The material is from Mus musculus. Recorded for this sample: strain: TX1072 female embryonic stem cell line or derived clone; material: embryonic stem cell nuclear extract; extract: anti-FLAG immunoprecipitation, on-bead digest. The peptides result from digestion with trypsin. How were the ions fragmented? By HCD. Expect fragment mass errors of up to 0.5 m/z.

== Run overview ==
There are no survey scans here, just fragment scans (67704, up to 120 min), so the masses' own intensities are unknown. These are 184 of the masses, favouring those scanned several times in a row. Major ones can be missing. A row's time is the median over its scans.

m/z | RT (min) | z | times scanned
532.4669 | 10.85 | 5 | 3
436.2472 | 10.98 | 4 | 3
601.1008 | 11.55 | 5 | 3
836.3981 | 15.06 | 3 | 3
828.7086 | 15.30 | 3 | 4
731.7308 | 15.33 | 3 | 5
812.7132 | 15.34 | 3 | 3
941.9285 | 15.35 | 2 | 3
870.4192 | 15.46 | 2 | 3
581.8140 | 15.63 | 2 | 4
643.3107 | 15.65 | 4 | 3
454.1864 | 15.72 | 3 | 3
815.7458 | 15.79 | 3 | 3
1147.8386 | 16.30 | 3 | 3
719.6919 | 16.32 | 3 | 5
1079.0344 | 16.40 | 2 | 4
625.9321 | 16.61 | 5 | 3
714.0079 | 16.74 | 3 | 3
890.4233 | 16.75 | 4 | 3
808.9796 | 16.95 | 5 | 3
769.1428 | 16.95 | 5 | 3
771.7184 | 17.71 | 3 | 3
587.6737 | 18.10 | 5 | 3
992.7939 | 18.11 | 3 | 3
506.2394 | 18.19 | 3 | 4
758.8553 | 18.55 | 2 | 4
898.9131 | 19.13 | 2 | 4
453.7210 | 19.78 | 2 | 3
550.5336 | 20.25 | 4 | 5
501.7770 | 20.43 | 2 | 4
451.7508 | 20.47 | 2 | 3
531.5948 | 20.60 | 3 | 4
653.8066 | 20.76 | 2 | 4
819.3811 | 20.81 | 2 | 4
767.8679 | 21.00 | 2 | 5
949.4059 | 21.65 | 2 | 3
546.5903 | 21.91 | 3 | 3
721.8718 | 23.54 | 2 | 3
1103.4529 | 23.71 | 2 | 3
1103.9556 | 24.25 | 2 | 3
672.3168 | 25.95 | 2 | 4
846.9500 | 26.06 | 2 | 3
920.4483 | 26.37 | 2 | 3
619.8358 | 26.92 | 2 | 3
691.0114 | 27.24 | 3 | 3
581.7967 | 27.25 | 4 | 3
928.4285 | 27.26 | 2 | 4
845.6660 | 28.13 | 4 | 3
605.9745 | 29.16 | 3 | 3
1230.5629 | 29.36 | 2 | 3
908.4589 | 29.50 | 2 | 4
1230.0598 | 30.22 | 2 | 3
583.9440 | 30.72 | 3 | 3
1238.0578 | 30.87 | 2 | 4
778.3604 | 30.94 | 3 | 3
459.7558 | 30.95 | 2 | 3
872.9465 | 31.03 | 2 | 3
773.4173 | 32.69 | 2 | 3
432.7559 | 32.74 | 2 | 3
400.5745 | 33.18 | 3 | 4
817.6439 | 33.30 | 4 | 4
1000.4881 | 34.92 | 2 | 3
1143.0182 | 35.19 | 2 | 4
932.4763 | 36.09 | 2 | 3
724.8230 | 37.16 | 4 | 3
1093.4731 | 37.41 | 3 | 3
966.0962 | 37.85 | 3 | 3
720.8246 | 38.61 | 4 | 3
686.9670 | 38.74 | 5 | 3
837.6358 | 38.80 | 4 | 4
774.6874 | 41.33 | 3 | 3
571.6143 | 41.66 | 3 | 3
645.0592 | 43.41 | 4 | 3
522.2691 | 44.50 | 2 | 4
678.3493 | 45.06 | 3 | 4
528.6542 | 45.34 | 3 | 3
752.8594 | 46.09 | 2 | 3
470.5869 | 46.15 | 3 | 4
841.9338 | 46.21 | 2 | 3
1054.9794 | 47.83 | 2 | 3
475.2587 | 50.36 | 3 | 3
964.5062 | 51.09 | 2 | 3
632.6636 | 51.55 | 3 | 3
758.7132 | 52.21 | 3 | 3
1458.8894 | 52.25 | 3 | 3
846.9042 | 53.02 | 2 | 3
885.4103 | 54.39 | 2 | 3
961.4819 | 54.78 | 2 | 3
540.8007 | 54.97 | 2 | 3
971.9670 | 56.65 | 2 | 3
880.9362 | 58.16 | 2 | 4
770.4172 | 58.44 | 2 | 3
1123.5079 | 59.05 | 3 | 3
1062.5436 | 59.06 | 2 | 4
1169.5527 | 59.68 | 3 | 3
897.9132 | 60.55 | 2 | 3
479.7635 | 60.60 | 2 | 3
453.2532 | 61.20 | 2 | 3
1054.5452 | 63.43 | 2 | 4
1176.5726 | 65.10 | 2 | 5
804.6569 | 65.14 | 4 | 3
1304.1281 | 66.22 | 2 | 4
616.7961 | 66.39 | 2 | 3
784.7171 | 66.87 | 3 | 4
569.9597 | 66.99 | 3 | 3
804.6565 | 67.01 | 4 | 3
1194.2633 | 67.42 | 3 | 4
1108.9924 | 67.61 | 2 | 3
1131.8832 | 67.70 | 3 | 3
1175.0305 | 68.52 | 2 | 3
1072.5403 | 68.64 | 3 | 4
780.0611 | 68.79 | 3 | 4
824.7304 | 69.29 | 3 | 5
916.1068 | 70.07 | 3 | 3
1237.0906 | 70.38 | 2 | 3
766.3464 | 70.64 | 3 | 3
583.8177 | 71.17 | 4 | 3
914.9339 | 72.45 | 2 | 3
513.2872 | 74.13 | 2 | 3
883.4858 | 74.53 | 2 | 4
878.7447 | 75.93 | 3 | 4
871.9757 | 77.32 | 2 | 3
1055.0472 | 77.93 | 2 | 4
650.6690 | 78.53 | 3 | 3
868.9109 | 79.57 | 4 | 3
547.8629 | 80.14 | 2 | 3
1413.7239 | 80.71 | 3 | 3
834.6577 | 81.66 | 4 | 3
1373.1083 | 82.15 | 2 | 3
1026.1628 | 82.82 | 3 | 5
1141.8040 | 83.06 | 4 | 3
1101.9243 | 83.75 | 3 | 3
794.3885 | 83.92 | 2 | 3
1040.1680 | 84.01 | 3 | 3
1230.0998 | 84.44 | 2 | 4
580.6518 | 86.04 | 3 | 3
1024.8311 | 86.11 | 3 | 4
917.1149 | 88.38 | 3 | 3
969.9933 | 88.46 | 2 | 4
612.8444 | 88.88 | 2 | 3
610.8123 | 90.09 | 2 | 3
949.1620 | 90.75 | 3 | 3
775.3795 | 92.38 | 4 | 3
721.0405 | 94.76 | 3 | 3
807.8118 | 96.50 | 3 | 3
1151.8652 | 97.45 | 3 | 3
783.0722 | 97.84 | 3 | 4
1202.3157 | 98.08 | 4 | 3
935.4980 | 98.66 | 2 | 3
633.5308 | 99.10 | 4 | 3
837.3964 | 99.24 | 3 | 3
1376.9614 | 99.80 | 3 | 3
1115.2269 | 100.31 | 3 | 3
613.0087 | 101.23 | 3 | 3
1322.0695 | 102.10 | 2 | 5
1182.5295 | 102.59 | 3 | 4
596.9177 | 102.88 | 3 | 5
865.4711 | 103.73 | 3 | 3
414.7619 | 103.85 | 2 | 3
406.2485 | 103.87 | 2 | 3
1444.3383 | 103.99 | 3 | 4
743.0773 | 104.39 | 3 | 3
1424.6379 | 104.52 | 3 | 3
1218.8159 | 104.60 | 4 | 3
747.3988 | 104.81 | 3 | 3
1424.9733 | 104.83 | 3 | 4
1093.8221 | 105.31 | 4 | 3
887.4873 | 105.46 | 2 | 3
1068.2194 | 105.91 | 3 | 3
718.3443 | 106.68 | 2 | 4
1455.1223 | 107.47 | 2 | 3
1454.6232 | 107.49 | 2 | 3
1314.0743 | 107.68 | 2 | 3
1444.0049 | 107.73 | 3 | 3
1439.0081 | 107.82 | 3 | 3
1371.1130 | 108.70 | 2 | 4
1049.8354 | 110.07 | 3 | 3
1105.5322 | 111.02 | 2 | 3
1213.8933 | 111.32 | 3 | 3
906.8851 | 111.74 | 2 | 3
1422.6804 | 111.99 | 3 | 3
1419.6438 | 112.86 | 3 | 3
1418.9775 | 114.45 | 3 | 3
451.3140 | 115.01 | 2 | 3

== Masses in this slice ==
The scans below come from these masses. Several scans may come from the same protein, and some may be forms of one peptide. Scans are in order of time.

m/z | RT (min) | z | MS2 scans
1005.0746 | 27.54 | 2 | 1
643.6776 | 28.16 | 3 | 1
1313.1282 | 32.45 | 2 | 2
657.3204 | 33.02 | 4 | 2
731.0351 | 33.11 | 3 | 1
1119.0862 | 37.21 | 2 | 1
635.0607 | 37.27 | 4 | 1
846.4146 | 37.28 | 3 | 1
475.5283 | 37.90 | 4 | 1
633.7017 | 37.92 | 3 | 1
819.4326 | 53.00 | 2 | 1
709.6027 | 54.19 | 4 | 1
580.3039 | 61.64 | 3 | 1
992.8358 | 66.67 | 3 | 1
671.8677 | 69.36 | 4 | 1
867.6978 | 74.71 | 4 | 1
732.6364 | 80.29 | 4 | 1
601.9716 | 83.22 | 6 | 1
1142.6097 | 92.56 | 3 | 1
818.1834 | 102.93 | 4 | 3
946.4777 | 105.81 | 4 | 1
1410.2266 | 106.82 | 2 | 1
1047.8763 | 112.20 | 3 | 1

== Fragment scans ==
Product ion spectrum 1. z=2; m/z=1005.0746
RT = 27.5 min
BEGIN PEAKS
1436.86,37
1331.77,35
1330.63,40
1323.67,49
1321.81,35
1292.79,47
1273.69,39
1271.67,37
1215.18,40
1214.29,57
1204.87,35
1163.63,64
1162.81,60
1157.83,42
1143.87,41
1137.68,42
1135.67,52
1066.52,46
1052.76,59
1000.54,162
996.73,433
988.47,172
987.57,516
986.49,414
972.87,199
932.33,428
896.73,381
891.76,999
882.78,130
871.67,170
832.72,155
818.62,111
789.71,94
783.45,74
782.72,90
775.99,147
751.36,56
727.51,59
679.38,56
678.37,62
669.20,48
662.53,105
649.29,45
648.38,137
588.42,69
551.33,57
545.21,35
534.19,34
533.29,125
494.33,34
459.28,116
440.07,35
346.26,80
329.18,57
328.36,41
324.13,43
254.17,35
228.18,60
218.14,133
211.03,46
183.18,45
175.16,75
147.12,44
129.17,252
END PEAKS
Matches:
- VKPLLQVTRQEEELQAK	99%
Peak labels: y(1) +K 147.12 | y(2) +A 218.14 | y(3) +Q 346.26 | y(4) +L 459.28 | y(5) +E 588.42 | y(11) 1330.63 | y(15)^2 891.76 | b(2) +VK 228.18 | b(5) +PLL 551.33 | b(10) 1163.63 | b(11) +E 1292.79 | b(13)^2 +EE 775.99 | b(14)^2 +L 832.72 | b(15)^2 +Q 896.73 | b(16)^2 +A 932.33 | y(1)-18 129.17 | y(3)-17 329.18 | b(2)-17 211.03 | b(5)-18 533.29 | b(6)-17 662.53 | a(10) 1135.67 | b(5)-18 iso1 534.19 | y(11) iso1 1331.77

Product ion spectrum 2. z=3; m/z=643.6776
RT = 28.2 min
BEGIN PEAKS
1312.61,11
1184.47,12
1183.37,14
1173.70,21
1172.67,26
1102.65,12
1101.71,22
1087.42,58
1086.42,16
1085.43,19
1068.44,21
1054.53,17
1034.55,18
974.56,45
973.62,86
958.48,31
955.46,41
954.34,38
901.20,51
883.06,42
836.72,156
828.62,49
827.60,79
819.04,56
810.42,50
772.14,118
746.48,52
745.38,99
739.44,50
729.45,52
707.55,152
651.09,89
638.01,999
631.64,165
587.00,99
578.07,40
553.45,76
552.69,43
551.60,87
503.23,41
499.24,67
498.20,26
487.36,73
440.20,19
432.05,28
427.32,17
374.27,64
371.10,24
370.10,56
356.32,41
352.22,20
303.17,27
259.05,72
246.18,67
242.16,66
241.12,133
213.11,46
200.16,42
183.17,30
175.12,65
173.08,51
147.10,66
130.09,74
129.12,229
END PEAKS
Matches:
- QEEELQAKDEELLKVK	99%
Peak labels: y(1) +K 147.10 | y(2) +V 246.18 | y(3) +K 374.27 | y(6) +ELL 729.45 | y(8) +DE 973.62 | y(9) +K 1101.71 | y(9)^2 551.60 | y(10) +A 1172.67 | y(10)^2 587.00 | y(11)^2 +Q 651.09 | y(12)^2 +L 707.55 | y(13)^2 +E 772.14 | y(14)^2 +E 836.72 | y(15)^2 +E 901.20 | y(1)-18 129.12 | b(2)-17 241.12 | b(3)-17 370.10 | b(4)-18 498.20 | b(4)-17 499.24 | b(7)-18 810.42 | b(15)-18^2 883.06 | precursor-18^3 638.01 | y(8) iso1 974.56 | y(9) iso1 1102.65 | y(10) iso1 1173.70

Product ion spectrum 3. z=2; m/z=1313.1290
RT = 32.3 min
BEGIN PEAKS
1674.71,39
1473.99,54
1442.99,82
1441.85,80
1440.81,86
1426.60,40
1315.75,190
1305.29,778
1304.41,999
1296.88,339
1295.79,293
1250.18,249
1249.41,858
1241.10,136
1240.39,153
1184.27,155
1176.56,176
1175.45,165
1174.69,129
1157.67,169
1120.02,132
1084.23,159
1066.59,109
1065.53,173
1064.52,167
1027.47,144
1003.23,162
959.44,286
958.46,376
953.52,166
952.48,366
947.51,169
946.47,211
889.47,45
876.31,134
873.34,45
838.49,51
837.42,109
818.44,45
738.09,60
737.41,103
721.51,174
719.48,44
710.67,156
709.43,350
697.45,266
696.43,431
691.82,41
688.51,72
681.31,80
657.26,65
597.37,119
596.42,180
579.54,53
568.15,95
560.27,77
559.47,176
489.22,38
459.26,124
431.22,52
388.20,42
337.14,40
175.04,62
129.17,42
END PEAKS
Matches:
- KMQAHIQDLEEQLDEEEGARQK	99%
Peak labels: y(5) 559.47 | y(6) +E 688.51 | y(8) +EE 946.47 | y(10) +LD 1174.69 | y(18)^2 1084.23 | y(19)^2 +A 1120.02 | y(21)^2 +MQ 1249.41 | b(3) +KMQ 388.20 | b(4) +A 459.26 | b(5) +H 596.42 | b(6) +I 709.43 | b(7) +Q 837.42 | b(8) +D 952.48 | b(9) +L 1065.53 | y(1)-18 129.17 | y(10)-17 1157.67 | b(10)-18 1176.56 | b(21)^2 or y(21)-18^2 1240.39 | precursor-18^2 1304.41 | y(5) iso1 560.27 | b(7) iso1 838.49 | b(8) iso1 953.52 | b(9) iso1 1066.59

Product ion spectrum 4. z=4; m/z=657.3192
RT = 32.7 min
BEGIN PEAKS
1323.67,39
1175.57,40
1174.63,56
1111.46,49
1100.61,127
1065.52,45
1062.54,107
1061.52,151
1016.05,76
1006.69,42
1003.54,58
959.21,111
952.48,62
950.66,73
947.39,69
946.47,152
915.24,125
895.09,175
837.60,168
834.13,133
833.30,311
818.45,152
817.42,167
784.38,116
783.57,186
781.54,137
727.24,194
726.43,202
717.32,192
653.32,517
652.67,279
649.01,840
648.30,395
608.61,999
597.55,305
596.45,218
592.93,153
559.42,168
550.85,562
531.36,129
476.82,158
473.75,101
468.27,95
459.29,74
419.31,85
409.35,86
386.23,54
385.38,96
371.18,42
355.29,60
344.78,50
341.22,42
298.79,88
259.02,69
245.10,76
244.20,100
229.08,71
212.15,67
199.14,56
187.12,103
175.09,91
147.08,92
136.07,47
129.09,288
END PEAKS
Relative to scan 3, the neutral mass is about 1.00 Da heavier. Shared peaks include that scan's b(4), b(5), b(8), b(9), y(5), y(8) and y(10).
Matches:
- KMQAHIQDLEEQ[+0.9840]LDEEEGARQK	50%
- KMQAHIQDLEEQLDEEEGARQK with an M+1 precursor	40%
Peak labels for the leading candidate: y(1) +K 147.08 | y(5) 559.42 | y(6)^2 +E 344.78 | y(7) +E 817.42 | y(7)^2 409.35 | y(8) +E 946.47 | y(8)^2 473.75 | y(9) +D 1061.52 | y(9)^2 531.36 | y(10) +L 1174.63 | y(11)^2 +Q[+0.9840] 652.67 | y(13)^2 +EE 781.54 | y(15)^3 +DL 597.55 | y(17)^2 +IQ 1016.05 | y(21)^3 833.30 | b(4) 459.29 | b(5) +H 596.45 | b(5)^2 298.79 | b(6)^2 +I 355.29 | b(7)^2 +Q 419.31 | b(8) +D 952.48 | b(8)^2 476.82 | b(9) +L 1065.52 | b(11) +EE 1323.67 | b(13)^2 +Q[+0.9840]L 783.57 | y(16)-18^2 950.66 | b(3)-17 371.18 | y(1)-18 or y(2)-18^2 129.09 | y(8) iso1 947.39 | y(9) iso1 1062.54 | y(10) iso1 1175.57

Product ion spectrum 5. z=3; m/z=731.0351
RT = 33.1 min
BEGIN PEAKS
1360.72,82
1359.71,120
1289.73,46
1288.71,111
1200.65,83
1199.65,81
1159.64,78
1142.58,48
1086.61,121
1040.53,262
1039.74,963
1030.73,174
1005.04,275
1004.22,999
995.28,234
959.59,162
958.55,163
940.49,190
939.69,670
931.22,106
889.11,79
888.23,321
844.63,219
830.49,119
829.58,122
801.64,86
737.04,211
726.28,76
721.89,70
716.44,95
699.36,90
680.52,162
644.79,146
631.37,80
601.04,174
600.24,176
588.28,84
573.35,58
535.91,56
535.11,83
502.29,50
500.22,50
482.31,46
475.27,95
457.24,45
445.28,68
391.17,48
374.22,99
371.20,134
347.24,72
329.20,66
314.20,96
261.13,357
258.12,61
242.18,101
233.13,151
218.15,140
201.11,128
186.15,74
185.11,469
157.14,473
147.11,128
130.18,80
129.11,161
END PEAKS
Matches:
- IAECSSQLAEEEEKAKNLAK	99%
Peak labels: y(1) +K 147.11 | y(2) +A 218.15 | y(4) +NL 445.28 | y(9) 1030.73 | y(10) +E 1159.64 | y(11) +E 1288.71 | y(12) +A 1359.71 | y(12)^2 680.52 | y(13)^2 +L 737.04 | y(15)^2 +SQ 844.63 | y(16)^2 +S 888.23 | y(17)^2 +C 939.69 | y(18)^2 +E 1004.22 | y(19)^2 +A 1039.74 | b(2) +IA 185.11 | b(3) +E 314.20 | b(17)^2 931.22 | y(1)-18 129.11 | y(2)-17 201.11 | y(10)-17 1142.58 | y(18)-18^2 995.28 | a(2) 157.14 | y(11) iso1 1289.73 | y(12) iso1 1360.72

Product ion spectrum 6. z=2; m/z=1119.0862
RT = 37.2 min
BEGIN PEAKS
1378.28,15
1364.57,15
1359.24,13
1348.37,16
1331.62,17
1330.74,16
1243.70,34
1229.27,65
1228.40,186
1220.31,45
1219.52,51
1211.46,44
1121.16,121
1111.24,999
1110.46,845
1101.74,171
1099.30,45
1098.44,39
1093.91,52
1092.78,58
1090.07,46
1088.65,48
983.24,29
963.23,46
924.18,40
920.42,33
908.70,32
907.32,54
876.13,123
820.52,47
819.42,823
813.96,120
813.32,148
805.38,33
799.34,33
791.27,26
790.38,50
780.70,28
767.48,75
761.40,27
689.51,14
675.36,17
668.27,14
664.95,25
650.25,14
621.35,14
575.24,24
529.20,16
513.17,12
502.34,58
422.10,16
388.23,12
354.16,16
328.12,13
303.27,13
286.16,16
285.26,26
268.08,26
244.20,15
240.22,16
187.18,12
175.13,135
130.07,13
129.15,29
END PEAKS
Matches:
- QRHATALEELSEQLEQAKR	90%
Peak labels: y(1) +R 175.13 | y(2) +K 303.27 | y(4) +QA 502.34 | y(9) 1088.65 | y(16)^2 908.70 | b(8) 907.32 | y(14)-18^2 813.32 | b(2)-17 268.08 | b(7)-17 761.40 | b(11)-17 1219.52 | precursor-18^2 1110.46

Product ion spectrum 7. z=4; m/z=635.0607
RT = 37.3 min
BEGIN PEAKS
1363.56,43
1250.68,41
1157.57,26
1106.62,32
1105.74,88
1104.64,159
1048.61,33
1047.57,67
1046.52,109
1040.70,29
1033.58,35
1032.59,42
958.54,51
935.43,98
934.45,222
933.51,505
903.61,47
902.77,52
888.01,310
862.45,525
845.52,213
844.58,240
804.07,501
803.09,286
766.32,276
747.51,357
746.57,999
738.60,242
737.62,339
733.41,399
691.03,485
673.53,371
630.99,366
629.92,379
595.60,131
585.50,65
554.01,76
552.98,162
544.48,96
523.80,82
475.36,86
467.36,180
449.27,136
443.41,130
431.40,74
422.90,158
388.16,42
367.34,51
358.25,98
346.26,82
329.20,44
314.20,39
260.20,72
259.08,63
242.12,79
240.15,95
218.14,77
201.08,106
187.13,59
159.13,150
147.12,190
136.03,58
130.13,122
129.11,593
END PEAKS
Matches:
- KLMEDRIAECSSQLAEEEEKAK	99%
Peak labels: y(1) +K 147.12 | y(2) +A 218.14 | y(3) +K 346.26 | y(4) +E 475.36 | y(6) +EE 733.41 | y(6)^2 367.34 | y(7) +E 862.45 | y(8) +A 933.51 | y(8)^2 467.36 | y(9) +L 1046.52 | y(9)^2 523.80 | y(20)^3 766.32 | y(21)^3 +L 804.07 | b(2) +KL 242.12 | b(3)^2 +M 187.13 | b(10)^2 595.60 | b(12) +SS 1363.56 | b(13)^2 +Q 746.57 | b(14)^2 +L 803.09 | y(1)-18 129.11 | y(2)-17 201.08 | y(3)-17 329.20 | y(10)-17 1157.57 | b(13)-18^2 737.62 | b(17)-18^2 958.54 | b(12)-18^2 or y(18)-18^3 673.53 | y(8) iso1 934.45 | y(9) iso1 1047.57

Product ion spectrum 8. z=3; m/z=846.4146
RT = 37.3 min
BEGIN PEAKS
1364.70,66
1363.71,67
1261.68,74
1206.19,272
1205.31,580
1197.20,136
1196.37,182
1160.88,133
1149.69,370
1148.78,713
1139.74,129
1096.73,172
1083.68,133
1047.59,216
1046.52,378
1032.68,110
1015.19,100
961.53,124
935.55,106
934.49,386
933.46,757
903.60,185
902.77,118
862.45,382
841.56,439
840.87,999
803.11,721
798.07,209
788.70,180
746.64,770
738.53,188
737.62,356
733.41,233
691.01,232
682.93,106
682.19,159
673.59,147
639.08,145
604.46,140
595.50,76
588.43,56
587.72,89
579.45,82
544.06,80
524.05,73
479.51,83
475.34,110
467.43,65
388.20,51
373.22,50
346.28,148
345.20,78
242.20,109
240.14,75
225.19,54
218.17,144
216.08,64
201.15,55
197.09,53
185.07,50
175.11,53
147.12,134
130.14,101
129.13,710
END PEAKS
Same neutral mass as scan 7, at another charge and at about the same time. The peaks in common include that scan's y(3), y(4), y(6), y(7), y(8), y(8)^2, y(9) and y(9)^2.
Matches:
- KLMEDRIAECSSQLAEEEEKAK	99%
Peak labels: y(1) +K 147.12 | y(2) +A 218.17 | y(3) +K 346.28 | y(4) +E 475.34 | y(5) +E 604.46 | y(6) +E 733.41 | y(7) +E 862.45 | y(8) +A 933.46 | y(8)^2 467.43 | y(9) +L 1046.52 | y(9)^2 524.05 | y(11) +SQ 1261.68 | y(20)^2 1148.78 | y(21)^2 +L 1205.31 | b(2) +KL 242.20 | b(3) +M 373.22 | b(8)^2 479.51 | b(9)^2 +E 544.06 | b(10)^2 +C 595.50 | b(11)^2 +S 639.08 | b(12) +S 1363.71 | b(12)^2 682.19 | b(13)^2 +Q 746.64 | b(14)^2 +L 803.11 | b(16)^2 +AE 902.77 | b(19)^2 +EEE 1096.73 | b(20)^2 +K 1160.88 | y(1)-18 129.13 | y(2)-17 201.15 | y(20)-18^2 1139.74 | b(2)-17 225.19 | b(13)-18^2 737.62 | a(3) 345.20 | b(12)-18^2 or y(18)-18^3 673.59 | b(21)^3 or y(21)-18^3 798.07 | b(21)^2 or y(21)-18^2 1196.37 | y(8) iso1 934.49 | y(9) iso1 1047.59 | b(12) iso1 1364.70

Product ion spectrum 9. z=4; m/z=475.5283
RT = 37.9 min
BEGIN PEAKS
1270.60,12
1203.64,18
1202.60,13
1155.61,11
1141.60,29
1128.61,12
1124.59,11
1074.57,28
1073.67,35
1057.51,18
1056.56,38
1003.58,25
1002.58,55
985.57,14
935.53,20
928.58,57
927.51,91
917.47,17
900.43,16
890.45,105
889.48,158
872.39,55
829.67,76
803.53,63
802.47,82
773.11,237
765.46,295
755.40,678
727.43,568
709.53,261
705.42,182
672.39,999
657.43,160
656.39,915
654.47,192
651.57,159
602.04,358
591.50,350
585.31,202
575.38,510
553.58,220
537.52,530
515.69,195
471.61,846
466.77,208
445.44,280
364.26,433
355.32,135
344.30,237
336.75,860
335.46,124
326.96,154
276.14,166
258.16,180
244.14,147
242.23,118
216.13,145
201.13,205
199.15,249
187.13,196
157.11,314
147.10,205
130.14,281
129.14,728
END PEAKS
Matches:
- KLLKDVEALSQRLEEK	99%
Peak labels: y(1) +K 147.10 | y(2) +E 276.14 | y(6) 802.47 | y(7) +S 889.48 | y(7)^2 445.44 | y(8) +L 1002.58 | y(9) +A 1073.67 | y(9)^2 537.52 | y(10) +E 1202.60 | y(10)^2 602.04 | y(11)^2 +V 651.57 | y(13)^2 +KD 773.11 | y(13)^3 515.69 | y(14)^2 +L 829.67 | y(14)^3 553.58 | y(15)^3 +L 591.50 | b(2) +KL 242.23 | b(3) +L 355.32 | y(1)-18 129.14 | y(2)-18 258.16 | y(5)-18 656.39 | y(7)-17 872.39 | y(9)-17 1056.56 | b(15)^3 or y(15)-18^3 585.31 | y(5)-18 iso1 657.43 | y(7) iso1 890.45 | y(8) iso1 1003.58 | y(9)-17 iso1 1057.51 | y(9) iso1 1074.57

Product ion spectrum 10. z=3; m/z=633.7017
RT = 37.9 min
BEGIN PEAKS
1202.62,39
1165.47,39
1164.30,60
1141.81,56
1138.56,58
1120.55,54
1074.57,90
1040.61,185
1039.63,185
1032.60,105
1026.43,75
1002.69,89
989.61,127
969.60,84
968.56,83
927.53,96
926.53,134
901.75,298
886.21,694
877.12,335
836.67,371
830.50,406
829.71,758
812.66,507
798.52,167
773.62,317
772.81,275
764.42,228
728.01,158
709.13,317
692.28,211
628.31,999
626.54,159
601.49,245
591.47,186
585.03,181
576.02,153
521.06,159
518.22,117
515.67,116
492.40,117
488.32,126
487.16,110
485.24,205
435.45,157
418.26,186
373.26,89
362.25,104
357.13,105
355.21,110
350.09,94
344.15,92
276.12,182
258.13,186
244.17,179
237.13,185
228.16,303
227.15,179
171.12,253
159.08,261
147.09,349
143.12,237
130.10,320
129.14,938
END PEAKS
Same neutral mass as scan 9, in a different charge state and at about the same time. The peaks in common include scan 9's b(3), y(1), y(2), y(8), y(10), y(13)^2 and y(14)^2.
Matches:
- KLLKDVEALSQRLEEK	99%
Peak labels: y(1) +K 147.09 | y(2) +E 276.12 | y(4) +LE 518.22 | y(8) 1002.69 | y(10) +EA 1202.62 | y(12)^2 +DV 709.13 | y(13)^2 +K 772.81 | y(14)^2 +L 829.71 | y(15)^2 +L 886.21 | b(3) +KLL 355.21 | b(14)^2 812.66 | b(15)^2 +E 877.12 | y(1)-18 129.14 | y(2)-18 258.13 | a(7) 798.52

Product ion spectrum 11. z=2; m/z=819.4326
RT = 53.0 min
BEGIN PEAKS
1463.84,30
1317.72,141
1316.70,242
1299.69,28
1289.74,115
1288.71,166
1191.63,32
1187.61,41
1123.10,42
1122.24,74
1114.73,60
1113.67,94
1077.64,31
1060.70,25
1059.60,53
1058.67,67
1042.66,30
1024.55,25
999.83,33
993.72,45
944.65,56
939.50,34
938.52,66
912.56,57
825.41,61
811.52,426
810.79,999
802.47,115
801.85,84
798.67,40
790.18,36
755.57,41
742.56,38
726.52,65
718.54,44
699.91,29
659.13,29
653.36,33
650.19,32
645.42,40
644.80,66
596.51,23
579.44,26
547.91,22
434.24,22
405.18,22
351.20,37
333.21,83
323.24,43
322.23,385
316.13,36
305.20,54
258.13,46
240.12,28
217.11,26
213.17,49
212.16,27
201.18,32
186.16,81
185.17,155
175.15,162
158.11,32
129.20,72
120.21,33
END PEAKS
Matches:
- QGFPNRIVFQEFR	99%
Peak labels: y(1) +R 175.15 | y(2) +F 322.23 | y(4) +QE 579.44 | y(5) +F 726.52 | y(6) +V 825.41 | y(7) +I 938.52 | y(8)^2 +R 547.91 | y(10)^2 +PN 653.36 | y(12)^2 +GF 755.57 | b(2) +QG 186.16 | b(3) +F 333.21 | b(8) 912.56 | b(9) +F 1059.60 | b(10) +Q 1187.61 | b(11) +E 1316.70 | b(12) +F 1463.84 | y(3)-17 434.24 | y(8)-17 1077.64 | y(9)-17 1191.63 | b(3)-17 316.13 | b(9)-17 1042.66 | b(11)-17 1299.69 | y(10)-17 or a(11) 1288.71 | precursor-18^2 810.79 | immonium F 120.21 | y(7) iso1 939.50 | b(9) iso1 1060.70 | b(11) iso1 1317.72

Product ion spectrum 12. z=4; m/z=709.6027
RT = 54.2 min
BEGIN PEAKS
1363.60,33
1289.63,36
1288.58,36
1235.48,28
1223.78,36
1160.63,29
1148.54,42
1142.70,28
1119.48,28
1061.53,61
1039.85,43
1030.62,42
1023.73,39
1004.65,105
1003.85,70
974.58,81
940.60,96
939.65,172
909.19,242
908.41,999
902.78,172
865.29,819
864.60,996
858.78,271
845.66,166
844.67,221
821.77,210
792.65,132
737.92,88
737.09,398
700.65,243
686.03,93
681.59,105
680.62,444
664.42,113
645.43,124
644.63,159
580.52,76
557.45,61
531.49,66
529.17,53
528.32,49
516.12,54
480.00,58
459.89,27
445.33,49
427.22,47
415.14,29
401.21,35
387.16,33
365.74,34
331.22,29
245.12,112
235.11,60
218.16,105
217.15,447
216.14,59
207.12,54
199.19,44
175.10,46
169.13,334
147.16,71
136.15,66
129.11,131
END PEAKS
Relative to scan 5, this peptide measures about 644.30 Da heavier. The peaks in common include scan 5's y(4), y(9), y(11), y(12)^2, y(13)^2, y(15)^2, y(17)^2 and y(19)^2.
Matches:
- LMEDRIAECSSQLAEEEEKAKNLAK	99%
Peak labels: y(1) +K 147.16 | y(3) +LA 331.22 | y(4) +N 445.33 | y(6) +AK 644.63 | y(9) +EEK 1030.62 | y(9)^2 516.12 | y(10)^2 +E 580.52 | y(11) +E 1288.58 | y(12)^2 +A 680.62 | y(13)^2 +L 737.09 | y(15)^2 +SQ 844.67 | y(17)^2 +CS 939.65 | y(19)^2 +AE 1039.85 | y(22)^3 +DRI 821.77 | y(23)^3 +E 864.60 | y(24)^3 +M 908.41 | b(2) +LM 245.12 | b(8)^2 480.00 | b(9) +C 1061.53 | b(9)^2 531.49 | b(10) +S 1148.54 | b(11) +S 1235.48 | b(12) +Q 1363.60 | y(1)-18 129.11 | y(10)-17 1142.70 | a(2) 217.15 | y(11) iso1 1289.63

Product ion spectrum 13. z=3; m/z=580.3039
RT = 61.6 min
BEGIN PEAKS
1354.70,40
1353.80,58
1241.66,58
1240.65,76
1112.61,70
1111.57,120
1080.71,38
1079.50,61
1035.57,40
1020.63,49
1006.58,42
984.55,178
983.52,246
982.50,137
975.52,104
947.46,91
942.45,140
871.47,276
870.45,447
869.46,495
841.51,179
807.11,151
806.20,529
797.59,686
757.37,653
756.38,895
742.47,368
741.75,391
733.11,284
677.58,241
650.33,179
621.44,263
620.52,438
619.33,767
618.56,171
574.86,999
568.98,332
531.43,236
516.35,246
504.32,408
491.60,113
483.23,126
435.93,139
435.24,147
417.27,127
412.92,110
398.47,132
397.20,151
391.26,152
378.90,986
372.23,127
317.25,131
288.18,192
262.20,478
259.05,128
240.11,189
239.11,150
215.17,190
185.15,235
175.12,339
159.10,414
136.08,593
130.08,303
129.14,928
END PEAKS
Matches:
- KQELEEILHDLESR	99%
Peak labels: y(1) +R 175.12 | y(2) +S 262.20 | y(3) +E 391.26 | y(4) +L 504.32 | y(5) +D 619.33 | y(6) +H 756.38 | y(6)^2 378.90 | y(7) +L 869.46 | y(7)^2 435.24 | y(8) +I 982.50 | y(9) +E 1111.57 | y(10) +E 1240.65 | y(11) +L 1353.80 | y(11)^2 677.58 | y(12)^2 +E 741.75 | y(13)^2 +Q 806.20 | b(2)^2 +KQ 129.14 | b(7)^2 435.93 | b(8) +L 983.52 | b(10)^2 +HD 618.56 | b(10)^3 412.92 | y(12)-18^2 733.11 | b(2)-18 239.11 | b(2)-17 240.11 | b(8) iso1 984.55 | y(9) iso1 1112.61 | y(10) iso1 1241.66 | y(11) iso1 1354.70

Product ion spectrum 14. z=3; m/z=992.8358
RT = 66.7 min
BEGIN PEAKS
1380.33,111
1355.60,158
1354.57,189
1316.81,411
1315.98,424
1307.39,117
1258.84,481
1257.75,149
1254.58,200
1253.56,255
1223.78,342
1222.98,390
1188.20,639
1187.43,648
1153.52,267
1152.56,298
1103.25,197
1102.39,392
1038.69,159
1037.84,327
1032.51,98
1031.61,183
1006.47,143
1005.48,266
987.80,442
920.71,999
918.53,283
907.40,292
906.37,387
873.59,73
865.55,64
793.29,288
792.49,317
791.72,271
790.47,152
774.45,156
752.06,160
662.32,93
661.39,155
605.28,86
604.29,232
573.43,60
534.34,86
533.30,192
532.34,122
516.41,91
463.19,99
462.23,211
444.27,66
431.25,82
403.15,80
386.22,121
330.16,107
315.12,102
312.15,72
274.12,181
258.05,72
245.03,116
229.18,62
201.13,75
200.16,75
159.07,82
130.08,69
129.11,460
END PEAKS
Matches:
- FAKDAAGLESQLQDTQELLQEETRQK	99%
Peak labels: y(3) +RQK 431.25 | y(4) +T 532.34 | y(6) +EE 790.47 | y(7) +Q 918.53 | y(8) +L 1031.61 | y(12)^2 752.06 | y(14)^2 +QD 873.59 | y(17)^2 +SQL 1037.84 | y(18)^2 +E 1102.39 | y(20)^2 +GL 1187.43 | y(23)^2 +DAA 1315.98 | b(4) 462.23 | b(5) +A 533.30 | b(6) +A 604.29 | b(8) +GL 774.45 | y(1)-18 129.11 | b(3)-17 330.16 | b(4)-18 444.27 | y(8)^2 or b(5)-17 516.41 | y(5) or b(7) 661.39 | y(21)^2 or b(22)^2 1222.98 | b(5) iso1 534.34 | b(6) iso1 605.28 | y(8) iso1 1032.51

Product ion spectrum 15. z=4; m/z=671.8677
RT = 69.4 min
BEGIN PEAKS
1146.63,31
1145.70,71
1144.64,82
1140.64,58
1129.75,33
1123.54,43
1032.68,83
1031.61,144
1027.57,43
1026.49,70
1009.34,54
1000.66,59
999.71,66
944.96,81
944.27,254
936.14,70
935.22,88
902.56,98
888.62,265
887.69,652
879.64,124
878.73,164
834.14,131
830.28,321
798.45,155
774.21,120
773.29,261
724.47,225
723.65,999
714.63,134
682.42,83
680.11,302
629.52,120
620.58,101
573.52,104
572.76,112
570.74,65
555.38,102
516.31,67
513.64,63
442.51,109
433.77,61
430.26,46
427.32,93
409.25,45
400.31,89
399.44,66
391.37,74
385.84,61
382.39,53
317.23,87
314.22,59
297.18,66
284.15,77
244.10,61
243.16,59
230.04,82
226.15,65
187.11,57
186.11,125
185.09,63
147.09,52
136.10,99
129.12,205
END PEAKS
Matches:
- ANKLQNELDNVSTLLEEAEKKGIK	99%
Peak labels: y(1) +K 147.09 | y(3) +GI 317.23 | y(8) 902.56 | y(9) +E 1031.61 | y(9)^2 516.31 | y(10) +L 1144.64 | y(10)^2 572.76 | y(11)^2 +L 629.52 | y(12)^2 +T 680.11 | y(13)^2 +S 723.65 | y(14)^2 +V 773.29 | y(15)^2 +N 830.28 | y(16)^2 +D 887.69 | y(17)^2 +L 944.27 | y(20)^2 +QNE 1129.75 | y(22)^3 +KL 834.14 | b(2) +AN 186.11 | b(3) +K 314.22 | b(4) +L 427.32 | b(5) +Q 555.38 | b(7) +NE 798.45 | b(9) +LD 1026.49 | b(10) +N 1140.64 | b(10)^2 570.74 | b(11)^2 +V 620.58 | y(1)-18 129.12 | y(2)-17 243.16 | y(16)-18^2 878.73 | y(17)-18^2 935.22 | y(18)-18^2 999.71 | b(3)-17 297.18 | b(4)-18 409.25 | b(10)-17 1123.54 | b(13)^2 or y(13)-18^2 714.63 | b(9) iso1 1027.57 | y(9) iso1 1032.68 | y(10) iso1 1145.70

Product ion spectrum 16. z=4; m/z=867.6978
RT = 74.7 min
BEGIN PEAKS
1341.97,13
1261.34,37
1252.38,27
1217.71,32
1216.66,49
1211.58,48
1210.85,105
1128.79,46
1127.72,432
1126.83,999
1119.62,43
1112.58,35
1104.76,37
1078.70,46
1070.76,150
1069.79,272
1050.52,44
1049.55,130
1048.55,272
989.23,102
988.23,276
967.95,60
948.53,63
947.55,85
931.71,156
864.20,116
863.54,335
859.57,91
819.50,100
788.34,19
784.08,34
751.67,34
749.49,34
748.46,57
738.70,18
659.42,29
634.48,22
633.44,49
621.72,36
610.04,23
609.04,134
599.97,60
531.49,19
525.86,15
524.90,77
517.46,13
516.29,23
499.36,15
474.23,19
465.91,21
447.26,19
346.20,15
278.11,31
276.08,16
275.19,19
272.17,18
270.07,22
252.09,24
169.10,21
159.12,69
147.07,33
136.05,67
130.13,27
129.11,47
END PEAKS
Matches:
- TGLEDPERYLFVDRAVIYNPATQADWTAKK	99%
Peak labels: y(1) +K 147.07 | y(5) 633.44 | y(6) +D 748.46 | y(7) +A 819.50 | y(8) +Q 947.55 | y(9) +T 1048.55 | y(9)^2 524.90 | y(10) +A 1119.62 | y(11) +P 1216.66 | y(11)^2 609.04 | b(3) +TGL 272.17 | b(5) +ED 516.29 | b(16)^2 931.71 | b(17)^2 +I 988.23 | b(18)^2 +Y 1069.79 | b(19)^2 +N 1126.83 | b(21)^2 +PA 1210.85 | b(22)^2 +T 1261.34 | y(1)-18 129.11 | b(22)-18^2 1252.38 | precursor-18^4 863.54 | immonium Y 136.05 | y(5) iso1 634.48 | y(6) iso1 749.49 | y(8) iso1 948.53 | y(9) iso1 1049.55 | y(11) iso1 1217.71

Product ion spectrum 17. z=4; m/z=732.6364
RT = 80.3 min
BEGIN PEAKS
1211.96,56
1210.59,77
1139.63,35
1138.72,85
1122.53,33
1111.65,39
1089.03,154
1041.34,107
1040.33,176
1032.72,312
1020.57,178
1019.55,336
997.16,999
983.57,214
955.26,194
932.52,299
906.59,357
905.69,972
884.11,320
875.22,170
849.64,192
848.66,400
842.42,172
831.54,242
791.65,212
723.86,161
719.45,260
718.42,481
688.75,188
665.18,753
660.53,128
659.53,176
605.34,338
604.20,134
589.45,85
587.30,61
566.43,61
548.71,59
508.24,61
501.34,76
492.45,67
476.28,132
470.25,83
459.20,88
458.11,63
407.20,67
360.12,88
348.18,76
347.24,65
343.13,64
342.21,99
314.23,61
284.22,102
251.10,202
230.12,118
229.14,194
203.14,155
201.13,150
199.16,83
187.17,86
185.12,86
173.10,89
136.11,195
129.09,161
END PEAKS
Matches:
- VELAEKANKLQNELDNVSTLLEEAEK	99%
Peak labels: y(3) +AEK 347.24 | y(4) +E 476.28 | y(5) +E 605.34 | y(6) +L 718.42 | y(7) +L 831.54 | y(8) +T 932.52 | y(9) +S 1019.55 | b(2) +VE 229.14 | b(3) +L 342.21 | b(9) 983.57 | b(9)^2 492.45 | b(10)^2 +L 548.71 | b(15)^2 848.66 | b(16)^2 +N 905.69 | b(17)^2 +V 955.26 | y(1)-18 129.09 | y(4)-17 459.20 | y(5)-18 587.30 | a(2) 201.13 | a(3) 314.23 | y(6) iso1 719.45 | y(9) iso1 1020.57

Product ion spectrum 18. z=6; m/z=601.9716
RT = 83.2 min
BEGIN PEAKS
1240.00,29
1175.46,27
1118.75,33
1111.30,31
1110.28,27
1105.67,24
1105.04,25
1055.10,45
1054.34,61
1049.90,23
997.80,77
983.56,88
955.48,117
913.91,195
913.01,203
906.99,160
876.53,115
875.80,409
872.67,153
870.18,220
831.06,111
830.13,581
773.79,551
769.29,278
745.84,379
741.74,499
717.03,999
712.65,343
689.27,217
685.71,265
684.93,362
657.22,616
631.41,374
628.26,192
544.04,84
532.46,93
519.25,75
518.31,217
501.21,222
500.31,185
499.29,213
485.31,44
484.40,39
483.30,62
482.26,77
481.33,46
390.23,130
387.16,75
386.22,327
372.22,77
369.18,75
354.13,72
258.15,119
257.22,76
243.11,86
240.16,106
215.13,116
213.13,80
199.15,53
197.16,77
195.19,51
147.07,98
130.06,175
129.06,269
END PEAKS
Matches:
- KQELEEILHDLESRVEEEEERNQILQNEK	99%
Peak labels: y(1) +K 147.07 | y(3) +NE 390.23 | y(4) +Q 518.31 | y(5) +L 631.41 | y(7) +QI 872.67 | y(21)^3 875.80 | b(2) +KQ 257.22 | b(3) +E 386.22 | b(4) +L 499.29 | b(5) +E 628.26 | b(8) +EIL 983.56 | y(2)-18 258.15 | y(3)-18 372.22 | y(4)-17 501.21 | b(2)-17 240.16 | b(3)-17 369.18 | b(4)-18 481.33 | b(4)-17 482.26 | b(2)^2 or y(1)-18 129.06 | y(13)^2 or y(20)^3 830.13 | b(23)^3 or a(8) 955.48 | b(3) iso1 387.16 | y(4) iso1 519.25

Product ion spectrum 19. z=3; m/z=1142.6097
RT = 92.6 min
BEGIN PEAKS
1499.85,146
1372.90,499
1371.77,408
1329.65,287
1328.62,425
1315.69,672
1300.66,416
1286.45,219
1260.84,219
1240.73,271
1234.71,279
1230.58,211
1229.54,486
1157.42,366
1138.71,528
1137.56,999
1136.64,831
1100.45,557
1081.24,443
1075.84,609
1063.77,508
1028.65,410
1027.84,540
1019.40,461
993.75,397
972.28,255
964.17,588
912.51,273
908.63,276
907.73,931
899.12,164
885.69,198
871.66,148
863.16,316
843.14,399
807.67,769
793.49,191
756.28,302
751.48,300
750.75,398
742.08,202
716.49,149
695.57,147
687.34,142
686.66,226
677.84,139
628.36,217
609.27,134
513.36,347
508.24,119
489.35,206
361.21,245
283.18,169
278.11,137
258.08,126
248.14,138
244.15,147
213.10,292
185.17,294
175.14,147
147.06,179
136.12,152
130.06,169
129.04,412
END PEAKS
Matches:
- RKLDGETTDLQDQIAELQAQVDELKVQLTK	99%
Peak labels: y(1) +K 147.06 | y(2) +T 248.14 | y(3) +L 361.21 | y(4) +Q 489.35 | y(6) +KV 716.49 | y(11) 1300.66 | y(12) +A 1371.77 | y(13) +Q 1499.85 | y(15)^2 +EL 871.66 | y(26)^3 972.28 | b(4) 513.36 | b(12) 1372.90 | b(12)^2 687.34 | b(14)^2 +QI 807.67 | b(15)^2 +A 843.14 | b(16)^2 +E 907.73 | b(19)^2 +LQA 1063.77 | b(22)^2 +QVD 1234.71 | b(11)-17 1240.73 | a(1) or y(1)-18 129.04 | b(13)^2 or y(13)^2 750.75 | y(18)^2 or b(18)^2 1027.84 | precursor-18^3 1136.64

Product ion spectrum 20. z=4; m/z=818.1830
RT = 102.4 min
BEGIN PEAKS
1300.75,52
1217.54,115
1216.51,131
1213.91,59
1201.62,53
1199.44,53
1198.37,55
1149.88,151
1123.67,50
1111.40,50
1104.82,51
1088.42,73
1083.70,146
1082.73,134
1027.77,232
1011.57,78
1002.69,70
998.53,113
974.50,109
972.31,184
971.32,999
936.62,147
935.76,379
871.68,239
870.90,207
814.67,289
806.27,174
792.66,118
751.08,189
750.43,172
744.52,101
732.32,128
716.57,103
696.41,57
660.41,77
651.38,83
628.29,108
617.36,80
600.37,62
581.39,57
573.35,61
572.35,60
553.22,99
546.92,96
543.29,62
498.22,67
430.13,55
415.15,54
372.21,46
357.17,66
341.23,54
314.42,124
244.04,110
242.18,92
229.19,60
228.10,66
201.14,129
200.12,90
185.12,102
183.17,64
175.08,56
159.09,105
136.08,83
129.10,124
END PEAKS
Matches:
- LDGETTDLQDQIAELQAQVDELKVQLTKK	99%
Peak labels: y(6) 716.57 | y(10) 1201.62 | y(11) +V 1300.75 | y(13)^2 +AQ 750.43 | y(14)^2 +Q 814.67 | y(15)^2 +L 870.90 | y(16)^2 +E 935.76 | y(17)^2 +A 971.32 | y(18)^2 +I 1027.77 | b(4) 415.15 | b(7) +TTD 732.32 | b(10) +LQD 1088.42 | b(11) +Q 1216.51 | y(1)-18 129.10 | y(19)-18^2 1082.73 | b(5)-18 498.22 | b(20)-18^2 1083.70 | a(2) 201.14 | b(11) iso1 1217.54

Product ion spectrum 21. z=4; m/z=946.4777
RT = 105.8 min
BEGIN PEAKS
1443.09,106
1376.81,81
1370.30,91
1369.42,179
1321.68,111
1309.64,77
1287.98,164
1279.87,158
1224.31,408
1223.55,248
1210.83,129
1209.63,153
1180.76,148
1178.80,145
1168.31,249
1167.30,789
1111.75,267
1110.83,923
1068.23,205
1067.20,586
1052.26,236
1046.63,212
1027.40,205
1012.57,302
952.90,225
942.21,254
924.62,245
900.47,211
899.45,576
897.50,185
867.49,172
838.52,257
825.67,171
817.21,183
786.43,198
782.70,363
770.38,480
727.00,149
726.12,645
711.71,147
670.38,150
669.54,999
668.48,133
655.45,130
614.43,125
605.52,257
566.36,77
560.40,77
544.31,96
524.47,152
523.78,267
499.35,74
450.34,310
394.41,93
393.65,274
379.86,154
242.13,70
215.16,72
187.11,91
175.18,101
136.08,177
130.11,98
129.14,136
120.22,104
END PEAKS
Matches:
- DERTFHIFYQLLSGAGEHLKSDLLLEGFNNYR	90%
Peak labels: y(1) +R 175.18 | y(4) +NNY 566.36 | y(6) +GF 770.38 | y(8) +LE 1012.57 | y(19)^2 1067.20 | y(20)^2 +S 1110.83 | y(21)^2 +L 1167.30 | y(23)^2 +QL 1287.98 | y(24)^2 +Y 1369.42 | b(6) 786.43 | b(6)^2 393.65 | b(8) +IF 1046.63 | b(8)^2 523.78 | b(9) +Y 1209.63 | b(9)^2 605.52 | b(10)^2 +Q 669.54 | b(11)^2 +L 726.12 | b(12)^2 +L 782.70 | b(24)^3 924.62 | a(10) 1309.64 | b(7)^2 or y(7)^2 450.34 | y(7) or b(7) 899.45 | y(22)^2 or y(31)^3 1223.55 | b(25)^2 or y(25)^2 1443.09 | precursor-18^4 942.21 | immonium F 120.22 | immonium Y 136.08

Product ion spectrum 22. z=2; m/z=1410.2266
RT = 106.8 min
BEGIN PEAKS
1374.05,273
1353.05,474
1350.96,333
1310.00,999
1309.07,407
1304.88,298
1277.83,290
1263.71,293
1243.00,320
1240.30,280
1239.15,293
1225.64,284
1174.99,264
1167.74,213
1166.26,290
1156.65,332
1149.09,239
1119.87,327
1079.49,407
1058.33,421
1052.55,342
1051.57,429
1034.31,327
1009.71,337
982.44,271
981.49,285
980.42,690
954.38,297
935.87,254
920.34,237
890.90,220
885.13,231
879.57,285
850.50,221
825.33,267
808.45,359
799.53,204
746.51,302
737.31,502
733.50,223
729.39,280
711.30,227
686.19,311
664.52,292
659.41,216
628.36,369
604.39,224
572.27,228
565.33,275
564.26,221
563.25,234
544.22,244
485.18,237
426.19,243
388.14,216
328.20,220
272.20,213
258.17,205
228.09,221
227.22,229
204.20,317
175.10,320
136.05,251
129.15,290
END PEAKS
Matches: no confident match

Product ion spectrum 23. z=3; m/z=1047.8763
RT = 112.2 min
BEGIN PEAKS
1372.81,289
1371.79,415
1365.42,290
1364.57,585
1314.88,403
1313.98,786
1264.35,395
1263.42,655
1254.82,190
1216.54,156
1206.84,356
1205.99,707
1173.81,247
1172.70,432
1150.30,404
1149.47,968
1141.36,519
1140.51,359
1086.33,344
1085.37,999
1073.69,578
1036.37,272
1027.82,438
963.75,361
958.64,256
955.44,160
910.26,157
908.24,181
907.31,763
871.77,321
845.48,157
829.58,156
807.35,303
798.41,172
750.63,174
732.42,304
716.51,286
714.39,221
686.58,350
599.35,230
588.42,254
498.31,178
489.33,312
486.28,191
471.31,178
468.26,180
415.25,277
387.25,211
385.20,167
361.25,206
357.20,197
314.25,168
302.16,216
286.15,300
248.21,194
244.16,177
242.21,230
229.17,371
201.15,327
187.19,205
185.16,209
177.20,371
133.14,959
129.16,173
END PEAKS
Relative to scan 20, the neutral mass is about 128.10 Da lighter. The peaks in common include scan 20's b(4), b(7) and b(11). Shifted by that mass, divided by the ion's charge: scan 20's y(6) to 588.42 (y(5) here), y(10) to 1073.69 (y(9) here), y(11) to 1172.70 (y(10) here), y(13)^2 to 686.58 (y(12)^2 here), y(14)^2 to 750.63 (y(13)^2 here).
Matches:
- LDGETTDLQDQIAELQAQVDELKVQLTK	99%
Peak labels: y(2) +TK 248.21 | y(3) +L 361.25 | y(4) +Q 489.33 | y(5) +V 588.42 | y(6) +K 716.51 | y(7) +L 829.58 | y(8) +E 958.64 | y(9) +D 1073.69 | y(10) +V 1172.70 | y(12) +AQ 1371.79 | y(12)^2 686.58 | y(13)^2 +Q 750.63 | y(14)^2 +L 807.35 | y(15)^2 +E 871.77 | y(16)^2 +A 907.31 | y(17)^2 +I 963.75 | y(18)^2 +Q 1027.82 | y(19)^2 +D 1085.37 | y(20)^2 +Q 1149.47 | y(21)^2 +L 1205.99 | y(22)^2 +D 1263.42 | y(23)^2 +T 1313.98 | y(24)^2 +T 1364.57 | b(2) +LD 229.17 | b(3) +G 286.15 | b(4) +E 415.25 | b(7) +TTD 732.42 | b(8) +L 845.48 | b(11) +QDQ 1216.54 | y(1)-18 129.16 | y(4)-18 471.31 | b(5)-18 498.31 | b(7)-18 714.39 | b(9)-18 955.44 | a(2) 201.15 | a(4) 387.25 | b(6)-18 or y(16)-18^3 599.35 | y(10) iso1 1173.81 | y(12) iso1 1372.81

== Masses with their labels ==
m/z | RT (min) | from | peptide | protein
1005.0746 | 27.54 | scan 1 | VKPLLQVTRQEEELQAK | Myh10
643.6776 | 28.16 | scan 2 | QEEELQAKDEELLKVK | Myh10
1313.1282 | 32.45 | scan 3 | KMQAHIQDLEEQLDEEEGARQK | Myh10
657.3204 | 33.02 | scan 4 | KMQAHIQDLEEQ[+0.9840]LDEEEGARQK (uncertain) | Myh10
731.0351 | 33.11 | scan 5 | IAECSSQLAEEEEKAKNLAK | Myh10
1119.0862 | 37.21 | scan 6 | QRHATALEELSEQLEQAKR | Myh10
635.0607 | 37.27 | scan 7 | KLMEDRIAECSSQLAEEEEKAK | Myh10
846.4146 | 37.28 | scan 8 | KLMEDRIAECSSQLAEEEEKAK | Myh10
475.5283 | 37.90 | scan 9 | KLLKDVEALSQRLEEK | Myh10
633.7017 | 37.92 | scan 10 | KLLKDVEALSQRLEEK | Myh10
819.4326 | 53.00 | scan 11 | QGFPNRIVFQEFR | Myh10 (or a close relative)
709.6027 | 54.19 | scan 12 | LMEDRIAECSSQLAEEEEKAKNLAK | Myh10
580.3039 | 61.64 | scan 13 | KQELEEILHDLESR | Myh10
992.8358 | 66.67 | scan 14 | FAKDAAGLESQLQDTQELLQEETRQK | Myh10
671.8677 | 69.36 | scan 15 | ANKLQNELDNVSTLLEEAEKKGIK | Myh10
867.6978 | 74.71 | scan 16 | TGLEDPERYLFVDRAVIYNPATQADWTAKK | Myh10
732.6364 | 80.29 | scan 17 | VELAEKANKLQNELDNVSTLLEEAEK | Myh10
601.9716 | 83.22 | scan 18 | KQELEEILHDLESRVEEEEERNQILQNEK | Myh10
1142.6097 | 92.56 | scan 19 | RKLDGETTDLQDQIAELQAQVDELKVQLTK | Myh10
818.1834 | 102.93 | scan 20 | LDGETTDLQDQIAELQAQVDELKVQLTKK | Myh10
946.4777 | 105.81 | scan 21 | DERTFHIFYQLLSGAGEHLKSDLLLEGFNNYR | Myh10
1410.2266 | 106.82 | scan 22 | not assigned | -
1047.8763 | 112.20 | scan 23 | LDGETTDLQDQIAELQAQVDELKVQLTK | Myh10

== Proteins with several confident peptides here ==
- Scans 1, 2, 3, 4, 5, 6, 7, 8, 9, 10, 11, 12, 13, 14, 15, 16, 17, 18, 19, 20, 21 and 23: 19 peptides of Myosin-10 (Myh10, Q61879). These scans cover residues 5-34, 277-308, 713-725, 841-865, 917-945, 947-968, 1002-1027, 1058-1088, 1199-1217, 1276-1331 and 1396-1411 of its 1976 residues. 1 of the peptides could also come from a close relative.